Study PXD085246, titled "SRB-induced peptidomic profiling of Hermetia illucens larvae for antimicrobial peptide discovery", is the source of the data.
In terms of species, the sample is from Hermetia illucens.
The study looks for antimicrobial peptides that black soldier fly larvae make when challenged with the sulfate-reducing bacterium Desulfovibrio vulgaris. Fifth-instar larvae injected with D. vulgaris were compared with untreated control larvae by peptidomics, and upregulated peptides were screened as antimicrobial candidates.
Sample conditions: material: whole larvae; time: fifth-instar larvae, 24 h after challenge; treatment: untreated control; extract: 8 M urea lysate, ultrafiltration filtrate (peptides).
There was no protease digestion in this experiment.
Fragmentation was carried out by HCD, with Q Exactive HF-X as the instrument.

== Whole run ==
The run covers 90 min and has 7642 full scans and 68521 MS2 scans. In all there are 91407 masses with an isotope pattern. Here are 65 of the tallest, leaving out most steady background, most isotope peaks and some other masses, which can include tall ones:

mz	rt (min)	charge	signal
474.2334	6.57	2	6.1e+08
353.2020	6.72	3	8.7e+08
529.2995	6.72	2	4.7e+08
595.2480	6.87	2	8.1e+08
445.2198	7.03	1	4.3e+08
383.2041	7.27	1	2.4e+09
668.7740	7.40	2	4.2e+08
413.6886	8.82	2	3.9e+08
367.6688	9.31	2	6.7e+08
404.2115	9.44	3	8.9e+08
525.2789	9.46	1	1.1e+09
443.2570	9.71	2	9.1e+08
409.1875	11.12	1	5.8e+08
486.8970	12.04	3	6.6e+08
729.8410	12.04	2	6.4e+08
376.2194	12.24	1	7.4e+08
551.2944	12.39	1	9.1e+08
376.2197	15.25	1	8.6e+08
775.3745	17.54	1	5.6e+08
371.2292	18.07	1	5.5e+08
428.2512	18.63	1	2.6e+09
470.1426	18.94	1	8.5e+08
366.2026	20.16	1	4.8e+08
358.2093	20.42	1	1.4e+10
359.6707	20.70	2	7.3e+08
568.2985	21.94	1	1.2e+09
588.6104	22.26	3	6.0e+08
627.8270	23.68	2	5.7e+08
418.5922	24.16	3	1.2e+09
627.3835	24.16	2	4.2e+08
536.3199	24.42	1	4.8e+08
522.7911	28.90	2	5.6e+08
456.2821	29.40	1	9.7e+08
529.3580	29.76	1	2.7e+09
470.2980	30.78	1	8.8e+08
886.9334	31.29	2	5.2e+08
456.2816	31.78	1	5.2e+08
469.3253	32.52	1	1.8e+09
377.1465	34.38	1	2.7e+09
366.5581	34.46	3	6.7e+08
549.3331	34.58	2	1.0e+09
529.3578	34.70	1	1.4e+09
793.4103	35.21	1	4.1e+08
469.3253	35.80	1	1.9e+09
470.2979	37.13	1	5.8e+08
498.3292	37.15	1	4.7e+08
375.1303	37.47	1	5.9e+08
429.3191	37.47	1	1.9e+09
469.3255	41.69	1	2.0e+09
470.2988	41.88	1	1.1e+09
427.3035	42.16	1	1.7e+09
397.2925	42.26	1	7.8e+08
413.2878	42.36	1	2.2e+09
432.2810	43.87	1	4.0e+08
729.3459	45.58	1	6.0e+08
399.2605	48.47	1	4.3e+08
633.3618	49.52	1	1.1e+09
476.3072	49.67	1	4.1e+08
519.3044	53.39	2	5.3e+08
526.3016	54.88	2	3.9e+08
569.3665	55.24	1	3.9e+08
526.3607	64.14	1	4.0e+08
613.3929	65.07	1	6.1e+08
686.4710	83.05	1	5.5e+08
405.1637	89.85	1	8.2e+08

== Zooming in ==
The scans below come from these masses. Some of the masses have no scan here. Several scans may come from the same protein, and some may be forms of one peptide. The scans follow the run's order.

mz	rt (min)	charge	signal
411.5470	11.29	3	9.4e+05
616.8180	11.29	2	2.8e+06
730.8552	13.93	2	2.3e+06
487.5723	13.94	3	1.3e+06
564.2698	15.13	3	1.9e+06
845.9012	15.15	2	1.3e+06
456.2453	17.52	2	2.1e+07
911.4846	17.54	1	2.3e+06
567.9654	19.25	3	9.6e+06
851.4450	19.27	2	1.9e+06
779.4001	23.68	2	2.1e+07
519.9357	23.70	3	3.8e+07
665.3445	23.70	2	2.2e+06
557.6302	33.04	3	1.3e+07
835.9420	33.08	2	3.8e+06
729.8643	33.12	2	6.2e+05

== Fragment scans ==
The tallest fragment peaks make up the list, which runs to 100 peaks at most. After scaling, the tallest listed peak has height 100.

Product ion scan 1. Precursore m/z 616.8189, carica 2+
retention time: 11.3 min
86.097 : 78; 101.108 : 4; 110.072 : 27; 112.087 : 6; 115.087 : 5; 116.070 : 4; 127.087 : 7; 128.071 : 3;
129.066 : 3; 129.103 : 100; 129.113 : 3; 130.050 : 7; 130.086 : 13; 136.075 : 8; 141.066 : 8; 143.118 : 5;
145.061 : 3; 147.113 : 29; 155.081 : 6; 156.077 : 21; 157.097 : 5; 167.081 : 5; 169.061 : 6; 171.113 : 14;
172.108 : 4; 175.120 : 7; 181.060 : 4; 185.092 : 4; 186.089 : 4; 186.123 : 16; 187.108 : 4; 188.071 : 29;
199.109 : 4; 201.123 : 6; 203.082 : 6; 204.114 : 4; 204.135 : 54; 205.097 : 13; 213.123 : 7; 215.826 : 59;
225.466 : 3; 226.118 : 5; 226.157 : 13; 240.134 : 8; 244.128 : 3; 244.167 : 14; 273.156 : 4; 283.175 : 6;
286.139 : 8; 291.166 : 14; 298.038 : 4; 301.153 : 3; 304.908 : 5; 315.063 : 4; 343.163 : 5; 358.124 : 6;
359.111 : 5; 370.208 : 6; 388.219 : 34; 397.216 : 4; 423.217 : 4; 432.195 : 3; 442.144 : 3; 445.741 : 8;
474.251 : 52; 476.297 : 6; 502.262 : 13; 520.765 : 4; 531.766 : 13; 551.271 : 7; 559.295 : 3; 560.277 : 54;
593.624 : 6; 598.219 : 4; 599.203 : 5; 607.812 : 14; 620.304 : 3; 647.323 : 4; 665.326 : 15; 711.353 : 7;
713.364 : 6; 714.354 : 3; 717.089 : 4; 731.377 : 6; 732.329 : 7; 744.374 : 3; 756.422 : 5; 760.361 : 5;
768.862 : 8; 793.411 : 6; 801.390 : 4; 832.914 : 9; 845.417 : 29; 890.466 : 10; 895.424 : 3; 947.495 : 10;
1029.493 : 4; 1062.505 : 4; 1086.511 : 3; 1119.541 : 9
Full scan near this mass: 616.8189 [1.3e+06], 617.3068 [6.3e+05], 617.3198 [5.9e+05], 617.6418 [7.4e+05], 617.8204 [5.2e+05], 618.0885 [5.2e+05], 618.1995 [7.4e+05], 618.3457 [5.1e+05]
Shortlist:
1. IGDGPKYNPSGK [0.99]
Source protein: Uncharacterized protein (HERILL_LOCUS10954, A0A7R8UWC1)
Fragment ions: 147.113 -> y1, 204.135 -> y2, 291.166 -> y3, 388.219 -> y4, 502.262 -> y5, 665.326 -> y6, 793.411 -> y7, 397.216 -> y7++, 890.466 -> y8, 445.741 -> y8++, 947.495 -> y9, 474.251 -> y9++, 1062.505 -> y10, 531.766 -> y10++, 1119.541 -> y11, 560.277 -> y11++, 171.113 -> b2, 286.139 -> b3, 343.163 -> b4, 731.377 -> b7, 845.417 -> b8, 423.217 -> b8++, 1029.493 -> b10, 1086.511 -> b11, 129.103 -> y1-H2O, 130.086 -> y1-NH3, 186.123 -> y2-H2O, 187.108 -> y2-NH3, 273.156 -> y3-H2O, 370.208 -> y4-H2O, 647.323 -> y6-H2O, 713.364 -> b7-H2O, 714.354 -> b7-NH3, 143.118 -> a2, 607.812 -> precursor-H2O++, 127.087 -> internal-GP-CO, 145.061 -> internal-SG, 155.081 -> internal-GP, 157.097 -> internal-PS-CO, 167.081 -> internal-PS-H2O, 185.092 -> internal-PS, 226.157 -> internal-PK, 283.175 -> internal-GPK, 86.097 -> Imm-L/I, 101.108 -> Imm-K, 136.075 -> Imm-Y

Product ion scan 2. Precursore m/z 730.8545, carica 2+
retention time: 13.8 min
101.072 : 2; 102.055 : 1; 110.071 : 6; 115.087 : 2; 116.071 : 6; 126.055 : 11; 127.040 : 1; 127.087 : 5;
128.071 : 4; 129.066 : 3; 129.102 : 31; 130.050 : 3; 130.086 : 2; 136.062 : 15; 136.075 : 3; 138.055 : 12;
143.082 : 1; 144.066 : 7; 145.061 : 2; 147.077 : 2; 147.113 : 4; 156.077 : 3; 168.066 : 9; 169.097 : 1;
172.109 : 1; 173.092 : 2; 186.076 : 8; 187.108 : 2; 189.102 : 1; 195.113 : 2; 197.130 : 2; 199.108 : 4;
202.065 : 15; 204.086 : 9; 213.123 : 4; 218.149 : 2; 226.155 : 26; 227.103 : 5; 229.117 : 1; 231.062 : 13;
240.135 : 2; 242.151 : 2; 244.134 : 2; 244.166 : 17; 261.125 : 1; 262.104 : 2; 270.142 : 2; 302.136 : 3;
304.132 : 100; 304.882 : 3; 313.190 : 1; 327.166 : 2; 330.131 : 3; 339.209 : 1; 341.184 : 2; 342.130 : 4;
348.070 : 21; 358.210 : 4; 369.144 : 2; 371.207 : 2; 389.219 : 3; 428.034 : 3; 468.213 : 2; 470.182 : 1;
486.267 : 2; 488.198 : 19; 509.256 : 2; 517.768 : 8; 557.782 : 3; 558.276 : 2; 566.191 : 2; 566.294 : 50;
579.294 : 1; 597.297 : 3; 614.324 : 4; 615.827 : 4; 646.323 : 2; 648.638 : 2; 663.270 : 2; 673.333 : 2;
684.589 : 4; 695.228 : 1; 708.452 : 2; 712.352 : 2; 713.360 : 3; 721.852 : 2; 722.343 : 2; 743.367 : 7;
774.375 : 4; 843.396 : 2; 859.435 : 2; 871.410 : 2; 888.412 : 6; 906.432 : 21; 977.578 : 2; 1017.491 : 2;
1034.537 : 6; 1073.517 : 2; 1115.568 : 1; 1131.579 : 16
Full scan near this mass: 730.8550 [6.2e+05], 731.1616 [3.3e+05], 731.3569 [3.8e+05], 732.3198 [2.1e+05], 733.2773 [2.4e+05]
Shortlist:
1. DDVPKYEQQNPK [0.99]
Source protein: Uncharacterized protein (HERILL_LOCUS10954, A0A7R8UWC1)
Fragment ions: 147.113 -> y1, 244.166 -> y2, 358.210 -> y3, 486.267 -> y4, 614.324 -> y5, 743.367 -> y6, 906.432 -> y7, 1034.537 -> y8, 517.768 -> y8++, 1131.579 -> y9, 566.294 -> y9++, 615.827 -> y10++, 231.062 -> b2, 330.131 -> b3, 129.102 -> y1-H2O, 130.086 -> y1-NH3, 226.155 -> y2-H2O, 341.184 -> y3-NH3, 597.297 -> y5-NH3, 1017.491 -> y8-NH3, 509.256 -> y8-NH3++, 557.782 -> y9-NH3++, 302.136 -> a3, 721.852 -> precursor-H2O++, 722.343 -> precursor-NH3++, 389.219 -> internal-PKY, 646.323 -> internal-PKYEQ, 774.375 -> internal-PKYEQQ, 101.072 -> Imm-Q, 102.055 -> Imm-E, 136.075 -> Imm-Y

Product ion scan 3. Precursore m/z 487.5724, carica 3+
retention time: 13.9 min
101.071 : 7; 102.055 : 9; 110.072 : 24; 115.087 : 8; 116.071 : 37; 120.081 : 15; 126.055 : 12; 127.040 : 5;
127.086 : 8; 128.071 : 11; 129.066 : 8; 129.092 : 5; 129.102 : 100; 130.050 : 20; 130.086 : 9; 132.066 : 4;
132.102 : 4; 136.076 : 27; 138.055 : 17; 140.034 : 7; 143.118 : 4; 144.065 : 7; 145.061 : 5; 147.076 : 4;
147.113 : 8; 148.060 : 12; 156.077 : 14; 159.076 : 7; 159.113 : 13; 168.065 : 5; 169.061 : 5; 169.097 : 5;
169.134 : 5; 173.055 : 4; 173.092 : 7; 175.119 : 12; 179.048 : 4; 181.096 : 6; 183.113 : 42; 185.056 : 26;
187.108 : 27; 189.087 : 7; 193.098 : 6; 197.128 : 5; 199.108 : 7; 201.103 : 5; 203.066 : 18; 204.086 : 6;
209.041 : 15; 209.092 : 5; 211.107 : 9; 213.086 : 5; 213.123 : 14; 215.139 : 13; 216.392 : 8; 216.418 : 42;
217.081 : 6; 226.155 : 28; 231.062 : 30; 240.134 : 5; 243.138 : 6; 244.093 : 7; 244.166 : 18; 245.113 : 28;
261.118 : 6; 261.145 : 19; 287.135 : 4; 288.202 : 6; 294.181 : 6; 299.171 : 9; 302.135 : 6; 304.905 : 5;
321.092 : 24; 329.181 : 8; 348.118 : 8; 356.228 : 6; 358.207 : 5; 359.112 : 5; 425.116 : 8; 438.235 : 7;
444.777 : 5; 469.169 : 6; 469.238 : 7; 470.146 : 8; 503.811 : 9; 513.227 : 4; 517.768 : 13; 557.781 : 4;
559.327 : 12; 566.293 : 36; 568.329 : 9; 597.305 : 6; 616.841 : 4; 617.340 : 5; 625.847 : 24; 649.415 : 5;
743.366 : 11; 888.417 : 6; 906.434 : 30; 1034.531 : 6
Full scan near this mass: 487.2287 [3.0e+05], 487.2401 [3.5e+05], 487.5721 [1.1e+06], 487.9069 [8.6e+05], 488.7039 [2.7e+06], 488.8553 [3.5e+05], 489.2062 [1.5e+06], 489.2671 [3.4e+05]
Same neutral mass as scan 2, in a different charge state and at about the same time. Recurring here: scan 2's y1, y2, y3, y6, y7, y8, y8++ and y9++.
Shortlist:
1. DDVPKYEQQNPK [0.99]
Source protein: Uncharacterized protein (HERILL_LOCUS10954, A0A7R8UWC1)
Fragment ions: 147.113 -> y1, 244.166 -> y2, 358.207 -> y3, 743.366 -> y6, 906.434 -> y7, 1034.531 -> y8, 517.768 -> y8++, 566.293 -> y9++, 231.062 -> b2, 129.102 -> y1-H2O, 130.086 -> y1-NH3, 226.155 -> y2-H2O, 469.238 -> y4-NH3, 597.305 -> y5-NH3, 888.417 -> y7-H2O, 557.781 -> y9-NH3++, 203.066 -> a2, 302.135 -> a3, 101.071 -> Imm-Q, 102.055 -> Imm-E, 136.076 -> Imm-Y

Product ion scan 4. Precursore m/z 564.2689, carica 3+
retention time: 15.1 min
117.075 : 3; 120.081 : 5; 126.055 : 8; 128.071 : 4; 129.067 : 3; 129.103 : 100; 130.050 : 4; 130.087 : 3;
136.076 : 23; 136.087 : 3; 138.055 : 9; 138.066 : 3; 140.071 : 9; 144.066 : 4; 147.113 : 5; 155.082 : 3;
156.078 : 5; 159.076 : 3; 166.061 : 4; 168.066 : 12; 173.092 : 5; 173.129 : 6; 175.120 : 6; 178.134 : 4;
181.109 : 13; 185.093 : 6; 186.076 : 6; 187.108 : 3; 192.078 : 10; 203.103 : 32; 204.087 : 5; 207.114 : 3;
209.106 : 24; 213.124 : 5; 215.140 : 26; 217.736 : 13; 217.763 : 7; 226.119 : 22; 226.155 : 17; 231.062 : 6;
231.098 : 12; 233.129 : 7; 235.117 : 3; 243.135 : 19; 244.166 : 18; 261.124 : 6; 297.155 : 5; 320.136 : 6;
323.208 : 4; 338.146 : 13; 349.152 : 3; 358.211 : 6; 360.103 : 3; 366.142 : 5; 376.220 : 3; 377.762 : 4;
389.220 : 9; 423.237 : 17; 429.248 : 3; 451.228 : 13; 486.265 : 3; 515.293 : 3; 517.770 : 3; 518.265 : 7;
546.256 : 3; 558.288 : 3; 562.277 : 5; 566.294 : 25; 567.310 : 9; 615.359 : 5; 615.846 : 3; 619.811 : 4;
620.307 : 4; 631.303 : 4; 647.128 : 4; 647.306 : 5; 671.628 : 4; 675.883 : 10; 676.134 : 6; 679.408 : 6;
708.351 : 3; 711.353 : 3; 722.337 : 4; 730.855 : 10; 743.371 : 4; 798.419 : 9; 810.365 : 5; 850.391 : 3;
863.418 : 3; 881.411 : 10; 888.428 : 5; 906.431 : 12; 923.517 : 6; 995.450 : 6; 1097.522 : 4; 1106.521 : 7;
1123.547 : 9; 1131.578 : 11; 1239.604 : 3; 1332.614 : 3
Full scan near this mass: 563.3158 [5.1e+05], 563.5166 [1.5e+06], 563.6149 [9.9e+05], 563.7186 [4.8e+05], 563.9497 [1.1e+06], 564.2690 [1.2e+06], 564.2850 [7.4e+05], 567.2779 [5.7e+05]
Against scan 3, the neutral mass is about 230.09 Da heavier. Shared peaks include that scan's y1, y2, y3, y6, y7, y8++ and y9++.
Shortlist:
1. TEDDVPKYEQQNPK [0.99]
Source protein: Uncharacterized protein (HERILL_LOCUS10954, A0A7R8UWC1)
Fragment ions: 147.113 -> y1, 244.166 -> y2, 358.211 -> y3, 486.265 -> y4, 743.371 -> y6, 906.431 -> y7, 517.770 -> y8++, 1131.578 -> y9, 566.294 -> y9++, 730.855 -> y12++, 231.098 -> b2, 129.103 -> y1-H2O, 130.087 -> y1-NH3, 226.155 -> y2-H2O, 888.428 -> y7-H2O, 722.337 -> y12-NH3++, 203.103 -> a2, 360.103 -> internal-EDD, 389.220 -> internal-PKY, 518.265 -> internal-PKYE, 136.076 -> Imm-Y

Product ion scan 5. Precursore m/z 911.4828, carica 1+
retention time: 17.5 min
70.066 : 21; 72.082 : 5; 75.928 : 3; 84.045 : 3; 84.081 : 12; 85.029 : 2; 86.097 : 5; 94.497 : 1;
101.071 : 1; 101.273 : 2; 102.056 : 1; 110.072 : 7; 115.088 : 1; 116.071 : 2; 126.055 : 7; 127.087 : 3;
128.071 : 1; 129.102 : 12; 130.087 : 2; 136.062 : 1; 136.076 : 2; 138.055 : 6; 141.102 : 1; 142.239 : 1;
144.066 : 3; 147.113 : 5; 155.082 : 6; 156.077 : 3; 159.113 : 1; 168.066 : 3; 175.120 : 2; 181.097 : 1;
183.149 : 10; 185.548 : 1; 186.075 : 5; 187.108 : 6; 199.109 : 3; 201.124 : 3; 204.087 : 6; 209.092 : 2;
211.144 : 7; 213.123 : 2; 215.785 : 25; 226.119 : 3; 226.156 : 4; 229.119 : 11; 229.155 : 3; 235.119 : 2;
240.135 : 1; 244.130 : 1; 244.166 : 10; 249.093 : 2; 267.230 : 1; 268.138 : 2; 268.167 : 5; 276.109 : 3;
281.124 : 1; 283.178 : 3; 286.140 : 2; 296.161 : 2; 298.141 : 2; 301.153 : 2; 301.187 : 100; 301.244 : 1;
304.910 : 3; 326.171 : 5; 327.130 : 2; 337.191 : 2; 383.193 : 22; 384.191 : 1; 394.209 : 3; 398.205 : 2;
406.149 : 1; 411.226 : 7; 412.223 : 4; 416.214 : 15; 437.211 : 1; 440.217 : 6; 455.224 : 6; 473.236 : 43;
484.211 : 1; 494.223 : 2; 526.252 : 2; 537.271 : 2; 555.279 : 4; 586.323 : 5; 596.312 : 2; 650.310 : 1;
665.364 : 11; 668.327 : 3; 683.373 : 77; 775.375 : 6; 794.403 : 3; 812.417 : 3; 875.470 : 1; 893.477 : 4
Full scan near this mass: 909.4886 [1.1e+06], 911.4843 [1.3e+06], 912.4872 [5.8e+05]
Shortlist:
1. VEPIGDGPK [0.99]
Source protein: Uncharacterized protein (HERILL_LOCUS10954, A0A7R8UWC1)
Fragment ions: 147.113 -> y1, 244.166 -> y2, 301.187 -> y3, 416.214 -> y4, 473.236 -> y5, 586.323 -> y6, 683.373 -> y7, 812.417 -> y8, 229.119 -> b2, 326.171 -> b3, 668.327 -> b7, 129.102 -> y1-H2O, 226.156 -> y2-H2O, 283.178 -> y3-H2O, 398.205 -> y4-H2O, 455.224 -> y5-H2O, 665.364 -> y7-H2O, 794.403 -> y8-H2O, 650.310 -> b7-H2O, 201.124 -> a2, 893.477 -> precursor-H2O, 127.087 -> internal-GP-CO, 155.082 -> internal-GP, 183.149 -> internal-PI-CO, 211.144 -> internal-PI, 268.167 -> internal-PIG, 286.140 -> internal-IGD, 327.130 -> internal-GDGP, 383.193 -> internal-PIGD, 440.217 -> internal-PIGDG, 537.271 -> internal-PIGDGP, 70.066 -> Imm-P, 72.082 -> Imm-V, 84.045 -> Imm-E-H2O, 84.081 -> Imm-K-NH3, 86.097 -> Imm-L/I, 102.056 -> Imm-E

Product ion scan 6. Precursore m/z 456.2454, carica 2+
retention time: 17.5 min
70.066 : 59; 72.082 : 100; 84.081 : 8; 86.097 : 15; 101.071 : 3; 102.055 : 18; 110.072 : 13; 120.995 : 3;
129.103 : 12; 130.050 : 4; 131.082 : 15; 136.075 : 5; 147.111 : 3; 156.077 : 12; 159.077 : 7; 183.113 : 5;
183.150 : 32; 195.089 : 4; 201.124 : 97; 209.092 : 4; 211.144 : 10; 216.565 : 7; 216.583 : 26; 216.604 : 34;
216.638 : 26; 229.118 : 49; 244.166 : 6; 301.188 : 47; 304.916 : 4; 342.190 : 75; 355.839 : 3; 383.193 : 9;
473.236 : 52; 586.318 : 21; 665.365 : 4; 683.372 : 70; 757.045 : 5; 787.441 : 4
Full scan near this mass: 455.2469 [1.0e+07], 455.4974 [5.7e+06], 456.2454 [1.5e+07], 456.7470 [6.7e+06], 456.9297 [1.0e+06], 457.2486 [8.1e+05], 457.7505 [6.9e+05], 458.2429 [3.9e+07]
The same neutral mass as scan 5, in a different charge state and at about the same time. Recurring here: scan 5's b2, y1, y2, y3, y5, y6 and y7.
Shortlist:
1. VEPIGDGPK [0.98]
Source protein: Uncharacterized protein (HERILL_LOCUS10954, A0A7R8UWC1)
Fragment ions: 147.111 -> y1, 244.166 -> y2, 301.188 -> y3, 473.236 -> y5, 586.318 -> y6, 683.372 -> y7, 342.190 -> y7++, 229.118 -> b2, 129.103 -> y1-H2O, 665.365 -> y7-H2O, 201.124 -> a2, 183.150 -> internal-PI-CO, 211.144 -> internal-PI, 383.193 -> internal-PIGD, 70.066 -> Imm-P, 72.082 -> Imm-V, 84.081 -> Imm-K-NH3, 86.097 -> Imm-L/I, 102.055 -> Imm-E

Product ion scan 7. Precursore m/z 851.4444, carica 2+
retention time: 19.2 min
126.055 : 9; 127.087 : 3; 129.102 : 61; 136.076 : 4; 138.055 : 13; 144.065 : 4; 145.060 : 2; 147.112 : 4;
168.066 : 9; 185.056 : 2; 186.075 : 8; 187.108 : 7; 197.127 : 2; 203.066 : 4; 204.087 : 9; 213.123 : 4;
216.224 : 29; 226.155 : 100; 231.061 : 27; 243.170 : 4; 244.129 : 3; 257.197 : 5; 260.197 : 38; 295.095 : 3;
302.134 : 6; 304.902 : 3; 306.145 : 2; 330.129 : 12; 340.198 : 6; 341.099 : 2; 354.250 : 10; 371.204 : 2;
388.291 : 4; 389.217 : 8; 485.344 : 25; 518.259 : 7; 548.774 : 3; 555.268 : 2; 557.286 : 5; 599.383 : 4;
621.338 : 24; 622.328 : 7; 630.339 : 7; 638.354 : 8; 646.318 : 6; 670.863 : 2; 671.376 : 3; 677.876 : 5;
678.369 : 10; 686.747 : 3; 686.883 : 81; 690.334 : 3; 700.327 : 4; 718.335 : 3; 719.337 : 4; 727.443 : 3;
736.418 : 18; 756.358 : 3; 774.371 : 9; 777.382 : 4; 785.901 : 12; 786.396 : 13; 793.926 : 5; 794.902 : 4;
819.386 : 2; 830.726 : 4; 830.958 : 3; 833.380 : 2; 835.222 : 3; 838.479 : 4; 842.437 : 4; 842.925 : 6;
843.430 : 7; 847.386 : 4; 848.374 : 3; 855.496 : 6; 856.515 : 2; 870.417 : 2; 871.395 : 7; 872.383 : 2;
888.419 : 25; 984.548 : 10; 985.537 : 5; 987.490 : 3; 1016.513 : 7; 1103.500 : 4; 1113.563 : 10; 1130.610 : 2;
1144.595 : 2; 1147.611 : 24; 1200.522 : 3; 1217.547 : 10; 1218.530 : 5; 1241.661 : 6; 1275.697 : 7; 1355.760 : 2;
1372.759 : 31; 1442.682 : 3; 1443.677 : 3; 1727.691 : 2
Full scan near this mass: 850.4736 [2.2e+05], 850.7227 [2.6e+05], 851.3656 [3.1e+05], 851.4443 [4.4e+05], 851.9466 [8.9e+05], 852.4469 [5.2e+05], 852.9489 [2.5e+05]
Against scan 3, this peptide measures about 241.18 Da heavier. Shared peaks include scan 3's b2. Shifted by that mass: scan 3's y1 to 388.291 (y3 here), y2 to 485.344 (y4 here), y3 to 599.383 (y5 here), y6 to 984.548 (y8 here), y7 to 1147.611 (y9 here).
Shortlist:
1. DDVPKYEQQNPKKL [0.99]
Source protein: Uncharacterized protein (HERILL_LOCUS10954, A0A7R8UWC1)
Fragment ions: 260.197 -> y2, 388.291 -> y3, 485.344 -> y4, 599.383 -> y5, 727.443 -> y6, 855.496 -> y7, 984.548 -> y8, 1147.611 -> y9, 1275.697 -> y10, 638.354 -> y10++, 1372.759 -> y11, 686.883 -> y11++, 736.418 -> y12++, 793.926 -> y13++, 231.061 -> b2, 330.129 -> b3, 555.268 -> b5, 718.335 -> b6, 847.386 -> b7, 1103.500 -> b9, 1217.547 -> b10, 1442.682 -> b12, 785.901 -> b13++, 243.170 -> y2-NH3, 838.479 -> y7-NH3, 677.876 -> y11-H2O++, 678.369 -> y11-NH3++, 700.327 -> b6-H2O, 1200.522 -> b10-NH3, 777.382 -> b13-NH3++, 203.066 -> a2, 302.134 -> a3, 819.386 -> a7, 842.437 -> precursor-H2O++, 842.925 -> precursor-NH3++, 197.127 -> internal-VP, 226.155 -> internal-PK, 257.197 -> internal-KK, 340.198 -> internal-NPK, 354.250 -> internal-PKK, 389.217 -> internal-PKY, 518.259 -> internal-PKYE, 646.318 -> internal-PKYEQ, 136.076 -> Imm-Y, 786.396 -> b13++ M+1, 843.430 -> precursor-NH3++ M+1, 1443.677 -> b12 M+1

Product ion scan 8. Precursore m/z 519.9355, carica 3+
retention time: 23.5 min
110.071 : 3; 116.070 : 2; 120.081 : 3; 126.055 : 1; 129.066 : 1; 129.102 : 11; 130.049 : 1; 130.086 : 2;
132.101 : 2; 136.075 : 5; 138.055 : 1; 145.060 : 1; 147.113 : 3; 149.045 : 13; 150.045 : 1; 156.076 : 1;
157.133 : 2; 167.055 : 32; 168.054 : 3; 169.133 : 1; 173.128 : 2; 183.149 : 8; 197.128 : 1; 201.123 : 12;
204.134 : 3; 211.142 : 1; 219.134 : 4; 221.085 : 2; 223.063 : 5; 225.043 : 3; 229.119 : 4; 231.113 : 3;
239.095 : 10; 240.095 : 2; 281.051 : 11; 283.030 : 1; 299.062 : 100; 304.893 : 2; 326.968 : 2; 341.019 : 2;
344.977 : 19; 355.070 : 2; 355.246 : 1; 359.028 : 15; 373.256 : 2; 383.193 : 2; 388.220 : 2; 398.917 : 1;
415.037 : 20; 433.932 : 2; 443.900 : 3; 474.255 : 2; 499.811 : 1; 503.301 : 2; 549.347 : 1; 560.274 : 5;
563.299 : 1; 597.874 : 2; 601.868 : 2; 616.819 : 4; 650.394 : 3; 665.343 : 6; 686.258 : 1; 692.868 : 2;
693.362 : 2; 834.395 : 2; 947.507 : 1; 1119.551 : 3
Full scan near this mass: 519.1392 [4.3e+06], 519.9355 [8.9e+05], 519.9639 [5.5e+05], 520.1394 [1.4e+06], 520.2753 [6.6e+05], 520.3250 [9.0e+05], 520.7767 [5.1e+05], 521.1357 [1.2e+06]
Relative to scan 1, this peptide measures about 325.16 Da heavier. Recurring here: scan 1's y1, y2, y4, y9, y9++, y11 and y11++.
Shortlist:
1. VEPIGDGPKYNPSGK [0.90]
Source protein: Uncharacterized protein (HERILL_LOCUS10954, A0A7R8UWC1)
Fragment ions: 147.113 -> y1, 204.134 -> y2, 388.220 -> y4, 947.507 -> y9, 474.255 -> y9++, 1119.551 -> y11, 560.274 -> y11++, 616.819 -> y12++, 665.343 -> y13++, 443.900 -> y13+++, 229.119 -> b2, 129.102 -> y1-H2O, 130.086 -> y1-NH3, 201.123 -> a2, 136.075 -> Imm-Y

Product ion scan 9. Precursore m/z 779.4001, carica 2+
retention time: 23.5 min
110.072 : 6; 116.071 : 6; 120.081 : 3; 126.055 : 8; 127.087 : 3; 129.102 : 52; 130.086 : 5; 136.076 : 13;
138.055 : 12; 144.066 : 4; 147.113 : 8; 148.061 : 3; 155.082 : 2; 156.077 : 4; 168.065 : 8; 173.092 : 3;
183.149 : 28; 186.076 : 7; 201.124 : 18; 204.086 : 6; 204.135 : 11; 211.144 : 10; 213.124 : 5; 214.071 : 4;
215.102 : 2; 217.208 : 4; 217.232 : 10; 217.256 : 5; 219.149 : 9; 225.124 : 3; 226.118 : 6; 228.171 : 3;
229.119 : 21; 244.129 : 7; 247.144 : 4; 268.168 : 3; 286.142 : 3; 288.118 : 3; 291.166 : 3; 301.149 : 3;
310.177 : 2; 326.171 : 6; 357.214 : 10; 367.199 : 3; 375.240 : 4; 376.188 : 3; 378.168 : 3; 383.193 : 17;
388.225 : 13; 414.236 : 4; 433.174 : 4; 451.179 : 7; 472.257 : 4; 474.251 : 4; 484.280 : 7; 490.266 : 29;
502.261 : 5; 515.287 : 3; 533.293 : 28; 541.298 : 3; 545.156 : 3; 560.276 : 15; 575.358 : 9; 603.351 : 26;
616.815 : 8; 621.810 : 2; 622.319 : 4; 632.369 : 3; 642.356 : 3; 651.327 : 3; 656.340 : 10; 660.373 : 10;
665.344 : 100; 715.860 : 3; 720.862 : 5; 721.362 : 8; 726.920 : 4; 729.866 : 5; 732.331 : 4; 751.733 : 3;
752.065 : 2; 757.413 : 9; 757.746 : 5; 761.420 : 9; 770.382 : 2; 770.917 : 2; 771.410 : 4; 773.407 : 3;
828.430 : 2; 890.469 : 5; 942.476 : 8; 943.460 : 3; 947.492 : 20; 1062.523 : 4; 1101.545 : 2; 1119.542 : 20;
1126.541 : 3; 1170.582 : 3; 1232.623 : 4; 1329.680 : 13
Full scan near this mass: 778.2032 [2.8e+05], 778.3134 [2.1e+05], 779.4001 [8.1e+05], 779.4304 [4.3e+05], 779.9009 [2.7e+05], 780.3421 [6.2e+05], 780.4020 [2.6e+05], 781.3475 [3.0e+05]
The same neutral mass as scan 8, in a different charge state and at about the same time. Shared peaks include scan 8's y1, y2, y9, y9++, y11, y11++, y12++ and y13++.
Shortlist:
1. VEPIGDGPKYNPSGK [0.99]
Source protein: Uncharacterized protein (HERILL_LOCUS10954, A0A7R8UWC1)
Fragment ions: 147.113 -> y1, 204.135 -> y2, 291.166 -> y3, 502.261 -> y5, 890.469 -> y8, 947.492 -> y9, 474.251 -> y9++, 1062.523 -> y10, 1119.542 -> y11, 560.276 -> y11++, 1232.623 -> y12, 616.815 -> y12++, 1329.680 -> y13, 665.344 -> y13++, 729.866 -> y14++, 229.119 -> b2, 326.171 -> b3, 1170.582 -> b11, 129.102 -> y1-H2O, 130.086 -> y1-NH3, 656.340 -> y13-H2O++, 720.862 -> y14-H2O++, 201.124 -> a2, 268.168 -> internal-PIG, 286.142 -> internal-IGD, 383.193 -> internal-PIGD, 136.076 -> Imm-Y, 721.362 -> y14-H2O++ M+1

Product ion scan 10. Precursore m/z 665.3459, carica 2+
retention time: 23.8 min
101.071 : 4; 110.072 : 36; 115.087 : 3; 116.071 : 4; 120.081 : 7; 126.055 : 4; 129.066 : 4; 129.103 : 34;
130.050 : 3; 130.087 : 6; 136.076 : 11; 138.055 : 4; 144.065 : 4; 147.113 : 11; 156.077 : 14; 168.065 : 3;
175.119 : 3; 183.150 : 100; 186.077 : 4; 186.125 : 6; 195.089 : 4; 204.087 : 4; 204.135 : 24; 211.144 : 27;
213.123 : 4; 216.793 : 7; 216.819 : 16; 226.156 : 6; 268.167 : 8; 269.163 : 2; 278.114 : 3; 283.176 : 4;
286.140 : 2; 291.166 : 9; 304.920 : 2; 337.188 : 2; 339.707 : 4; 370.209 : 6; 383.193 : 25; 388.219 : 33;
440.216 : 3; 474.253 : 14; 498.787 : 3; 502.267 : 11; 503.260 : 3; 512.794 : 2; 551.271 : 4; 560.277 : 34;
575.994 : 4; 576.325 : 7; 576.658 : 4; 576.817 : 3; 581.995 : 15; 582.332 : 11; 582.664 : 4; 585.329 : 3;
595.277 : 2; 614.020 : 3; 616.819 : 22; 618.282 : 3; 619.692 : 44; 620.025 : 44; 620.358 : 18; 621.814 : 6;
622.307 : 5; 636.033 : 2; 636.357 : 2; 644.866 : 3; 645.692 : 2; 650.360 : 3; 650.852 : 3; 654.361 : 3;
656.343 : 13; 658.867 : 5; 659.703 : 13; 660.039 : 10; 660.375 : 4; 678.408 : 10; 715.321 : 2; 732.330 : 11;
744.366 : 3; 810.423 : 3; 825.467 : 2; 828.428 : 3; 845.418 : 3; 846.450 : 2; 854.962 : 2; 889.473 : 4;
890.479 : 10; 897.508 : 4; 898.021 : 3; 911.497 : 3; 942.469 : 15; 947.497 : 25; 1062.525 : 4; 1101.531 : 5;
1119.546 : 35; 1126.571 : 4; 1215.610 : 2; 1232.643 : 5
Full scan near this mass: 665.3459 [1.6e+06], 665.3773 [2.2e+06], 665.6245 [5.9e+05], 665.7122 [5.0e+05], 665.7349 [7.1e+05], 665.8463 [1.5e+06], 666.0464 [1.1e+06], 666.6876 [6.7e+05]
Against scan 1, this peptide measures about 97.05 Da heavier. Recurring here: that scan's y4, y5, y8, y9, y9++, y10, y11 and y11++. Moved by the same mass: scan 1's b2 to 268.167 (b3 here), b3 to 383.193 (b4 here), b4 to 440.216 (b5 here), b7 to 828.428 (b8 here), b8 to 942.469 (b9 here).
Shortlist:
1. PIGDGPKYNPSGK [0.99]
Source protein: Uncharacterized protein (HERILL_LOCUS10954, A0A7R8UWC1)
Fragment ions: 147.113 -> y1, 204.135 -> y2, 291.166 -> y3, 388.219 -> y4, 502.267 -> y5, 890.479 -> y8, 947.497 -> y9, 474.253 -> y9++, 1062.525 -> y10, 1119.546 -> y11, 560.277 -> y11++, 1232.643 -> y12, 616.819 -> y12++, 211.144 -> b2, 268.167 -> b3, 383.193 -> b4, 440.216 -> b5, 828.428 -> b8, 942.469 -> b9, 129.103 -> y1-H2O, 130.087 -> y1-NH3, 186.125 -> y2-H2O, 370.209 -> y4-H2O, 1101.531 -> y11-H2O, 551.271 -> y11-H2O++, 1215.610 -> y12-NH3, 810.423 -> b8-H2O, 183.150 -> a2, 656.343 -> precursor-H2O++, 226.156 -> internal-PK, 278.114 -> internal-YN, 283.176 -> internal-GPK, 286.140 -> internal-IGD, 503.260 -> internal-PKYN, 136.076 -> Imm-Y

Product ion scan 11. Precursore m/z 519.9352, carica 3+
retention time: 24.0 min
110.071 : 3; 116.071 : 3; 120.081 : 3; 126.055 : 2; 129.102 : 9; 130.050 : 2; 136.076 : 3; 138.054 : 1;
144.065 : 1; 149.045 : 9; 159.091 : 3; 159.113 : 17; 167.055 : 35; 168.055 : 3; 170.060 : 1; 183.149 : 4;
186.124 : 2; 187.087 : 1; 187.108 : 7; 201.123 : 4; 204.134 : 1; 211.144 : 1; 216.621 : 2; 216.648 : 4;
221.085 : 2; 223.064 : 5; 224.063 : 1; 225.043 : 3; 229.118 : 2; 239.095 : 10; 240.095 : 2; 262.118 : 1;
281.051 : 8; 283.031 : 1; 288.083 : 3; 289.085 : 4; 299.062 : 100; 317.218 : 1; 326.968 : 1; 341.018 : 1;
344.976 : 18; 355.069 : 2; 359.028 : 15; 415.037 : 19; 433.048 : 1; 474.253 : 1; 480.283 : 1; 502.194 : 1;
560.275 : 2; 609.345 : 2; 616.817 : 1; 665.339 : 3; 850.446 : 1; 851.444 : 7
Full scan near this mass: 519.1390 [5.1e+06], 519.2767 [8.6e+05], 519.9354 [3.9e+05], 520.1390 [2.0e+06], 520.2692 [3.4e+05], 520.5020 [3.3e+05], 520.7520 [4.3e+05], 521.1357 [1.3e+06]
Same precursor as scan 8. Shared peaks include that scan's b2, y2, y9++, y11++, y12++ and y13++.
Shortlist:
1. VEPIGDGPKYNPSGK [0.90]
Source protein: Uncharacterized protein (HERILL_LOCUS10954, A0A7R8UWC1)
Fragment ions: 204.134 -> y2, 474.253 -> y9++, 560.275 -> y11++, 616.817 -> y12++, 665.339 -> y13++, 229.118 -> b2, 129.102 -> y1-H2O, 186.124 -> y2-H2O, 187.108 -> y2-NH3, 201.123 -> a2, 136.076 -> Imm-Y

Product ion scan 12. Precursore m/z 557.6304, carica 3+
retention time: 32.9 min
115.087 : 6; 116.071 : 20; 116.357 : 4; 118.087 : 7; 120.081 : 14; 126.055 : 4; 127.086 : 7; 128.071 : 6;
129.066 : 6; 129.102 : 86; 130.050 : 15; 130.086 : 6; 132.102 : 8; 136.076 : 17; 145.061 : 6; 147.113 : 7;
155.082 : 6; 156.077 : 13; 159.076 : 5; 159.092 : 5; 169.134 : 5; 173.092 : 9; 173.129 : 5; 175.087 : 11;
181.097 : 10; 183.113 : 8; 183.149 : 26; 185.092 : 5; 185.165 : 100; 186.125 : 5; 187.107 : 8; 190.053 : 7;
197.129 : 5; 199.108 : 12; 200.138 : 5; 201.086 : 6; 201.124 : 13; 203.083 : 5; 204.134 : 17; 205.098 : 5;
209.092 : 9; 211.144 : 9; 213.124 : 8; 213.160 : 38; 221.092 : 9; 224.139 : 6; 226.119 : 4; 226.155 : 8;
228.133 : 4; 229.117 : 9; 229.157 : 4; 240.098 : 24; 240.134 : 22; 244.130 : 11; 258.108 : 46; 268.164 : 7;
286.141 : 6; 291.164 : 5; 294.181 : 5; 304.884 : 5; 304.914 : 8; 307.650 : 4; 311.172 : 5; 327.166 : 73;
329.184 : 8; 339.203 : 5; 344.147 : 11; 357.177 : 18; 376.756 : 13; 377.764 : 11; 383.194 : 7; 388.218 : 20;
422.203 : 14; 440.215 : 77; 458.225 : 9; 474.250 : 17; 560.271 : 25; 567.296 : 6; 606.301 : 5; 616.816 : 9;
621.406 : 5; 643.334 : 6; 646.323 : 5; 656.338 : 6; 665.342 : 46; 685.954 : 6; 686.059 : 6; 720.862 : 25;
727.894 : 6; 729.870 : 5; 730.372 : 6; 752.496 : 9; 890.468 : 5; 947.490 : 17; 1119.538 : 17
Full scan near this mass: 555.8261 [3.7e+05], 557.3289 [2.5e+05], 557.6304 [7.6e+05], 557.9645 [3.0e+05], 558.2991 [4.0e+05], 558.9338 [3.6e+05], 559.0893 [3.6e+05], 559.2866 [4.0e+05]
Compared with scan 9, the neutral mass is about 113.08 Da heavier. Recurring here: that scan's y8, y9, y9++, y11, y11++, y12++, y13++ and y14++.
Shortlist:
1. LVEPIGDGPKYNPSGK [0.99]
Source protein: Uncharacterized protein (HERILL_LOCUS10954, A0A7R8UWC1)
Fragment ions: 147.113 -> y1, 204.134 -> y2, 291.164 -> y3, 388.218 -> y4, 890.468 -> y8, 947.490 -> y9, 474.250 -> y9++, 1119.538 -> y11, 560.271 -> y11++, 616.816 -> y12++, 665.342 -> y13++, 729.870 -> y14++, 213.160 -> b2, 129.102 -> y1-H2O, 130.086 -> y1-NH3, 186.125 -> y2-H2O, 187.107 -> y2-NH3, 656.338 -> y13-H2O++, 720.862 -> y14-H2O++, 185.165 -> a2, 268.164 -> internal-PIG, 286.141 -> internal-IGD, 383.194 -> internal-PIGD, 440.215 -> internal-PIGDG, 136.076 -> Imm-Y, 730.372 -> y14++ M+1

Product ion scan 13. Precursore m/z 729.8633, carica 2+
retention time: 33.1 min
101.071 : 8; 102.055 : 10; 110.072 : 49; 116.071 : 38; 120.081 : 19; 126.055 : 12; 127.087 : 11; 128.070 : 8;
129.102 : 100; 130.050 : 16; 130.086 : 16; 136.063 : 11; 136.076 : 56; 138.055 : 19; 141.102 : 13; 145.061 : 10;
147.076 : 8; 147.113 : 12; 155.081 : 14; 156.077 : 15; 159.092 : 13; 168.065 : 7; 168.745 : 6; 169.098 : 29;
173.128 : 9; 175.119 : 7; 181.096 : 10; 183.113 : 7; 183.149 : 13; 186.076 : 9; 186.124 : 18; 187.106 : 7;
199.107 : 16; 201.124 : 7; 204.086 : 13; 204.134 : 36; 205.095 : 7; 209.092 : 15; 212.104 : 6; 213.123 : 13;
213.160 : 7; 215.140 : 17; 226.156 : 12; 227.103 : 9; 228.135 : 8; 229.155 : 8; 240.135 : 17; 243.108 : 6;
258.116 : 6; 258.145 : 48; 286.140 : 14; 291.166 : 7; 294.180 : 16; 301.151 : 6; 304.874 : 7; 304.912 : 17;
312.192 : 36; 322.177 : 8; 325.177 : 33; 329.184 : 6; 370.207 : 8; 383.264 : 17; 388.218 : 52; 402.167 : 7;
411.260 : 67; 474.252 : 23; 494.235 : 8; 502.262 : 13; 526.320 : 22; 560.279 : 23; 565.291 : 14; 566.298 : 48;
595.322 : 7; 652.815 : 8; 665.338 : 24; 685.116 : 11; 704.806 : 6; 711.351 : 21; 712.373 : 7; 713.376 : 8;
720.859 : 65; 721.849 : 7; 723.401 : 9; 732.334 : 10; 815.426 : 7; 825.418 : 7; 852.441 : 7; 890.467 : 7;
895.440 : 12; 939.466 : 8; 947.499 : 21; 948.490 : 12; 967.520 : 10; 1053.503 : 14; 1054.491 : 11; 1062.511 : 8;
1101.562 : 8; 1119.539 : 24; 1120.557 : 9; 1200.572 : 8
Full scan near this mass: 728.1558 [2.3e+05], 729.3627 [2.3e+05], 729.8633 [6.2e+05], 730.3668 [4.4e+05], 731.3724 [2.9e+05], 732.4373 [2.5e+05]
Against scan 11, the neutral mass is about 99.07 Da lighter. Recurring here: scan 11's y2, y9++ and y11++.
Shortlist:
1. EPIGDGPKYNPSGK [0.99]
Source protein: Uncharacterized protein (HERILL_LOCUS10954, A0A7R8UWC1)
Fragment ions: 147.113 -> y1, 204.134 -> y2, 291.166 -> y3, 388.218 -> y4, 502.262 -> y5, 890.467 -> y8, 947.499 -> y9, 474.252 -> y9++, 1062.511 -> y10, 1119.539 -> y11, 560.279 -> y11++, 227.103 -> b2, 129.102 -> y1-H2O, 130.086 -> y1-NH3, 186.124 -> y2-H2O, 187.106 -> y2-NH3, 370.207 -> y4-H2O, 209.092 -> b2-H2O, 322.177 -> b3-H2O, 939.466 -> b9-H2O, 1053.503 -> b10-H2O, 1054.491 -> b10-NH3, 102.055 -> a1, 199.107 -> a2, 312.192 -> a3, 720.859 -> precursor-H2O++, 286.140 -> internal-IGD, 136.076 -> Imm-Y

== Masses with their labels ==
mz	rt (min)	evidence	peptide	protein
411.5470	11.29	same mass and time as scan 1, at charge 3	IGDGPKYNPSGK	Uncharacterized protein (A0A7R8UWC1)
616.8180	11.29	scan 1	IGDGPKYNPSGK	Uncharacterized protein (A0A7R8UWC1)
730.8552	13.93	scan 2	DDVPKYEQQNPK	Uncharacterized protein (A0A7R8UWC1)
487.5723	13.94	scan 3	DDVPKYEQQNPK	Uncharacterized protein (A0A7R8UWC1)
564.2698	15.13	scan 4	TEDDVPKYEQQNPK	Uncharacterized protein (A0A7R8UWC1)
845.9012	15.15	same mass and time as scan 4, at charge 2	TEDDVPKYEQQNPK	Uncharacterized protein (A0A7R8UWC1)
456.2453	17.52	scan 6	VEPIGDGPK	Uncharacterized protein (A0A7R8UWC1)
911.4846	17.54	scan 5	VEPIGDGPK	Uncharacterized protein (A0A7R8UWC1)
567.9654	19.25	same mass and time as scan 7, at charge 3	DDVPKYEQQNPKKL	Uncharacterized protein (A0A7R8UWC1)
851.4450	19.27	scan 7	DDVPKYEQQNPKKL	Uncharacterized protein (A0A7R8UWC1)
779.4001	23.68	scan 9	VEPIGDGPKYNPSGK	Uncharacterized protein (A0A7R8UWC1)
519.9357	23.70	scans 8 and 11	VEPIGDGPKYNPSGK	Uncharacterized protein (A0A7R8UWC1)
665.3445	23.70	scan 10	PIGDGPKYNPSGK	Uncharacterized protein (A0A7R8UWC1)
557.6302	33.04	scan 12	LVEPIGDGPKYNPSGK	Uncharacterized protein (A0A7R8UWC1)
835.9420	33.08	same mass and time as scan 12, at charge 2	LVEPIGDGPKYNPSGK	Uncharacterized protein (A0A7R8UWC1)
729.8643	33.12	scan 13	EPIGDGPKYNPSGK	Uncharacterized protein (A0A7R8UWC1)

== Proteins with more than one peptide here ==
- Scans 1, 2, 3, 4, 5, 6, 7, 8, 9, 10, 11, 12 and 13: 9 peptides of Uncharacterized protein (HERILL_LOCUS10954, A0A7R8UWC1). These scans cover residues 103-118 and 132-147 of its 147 residues.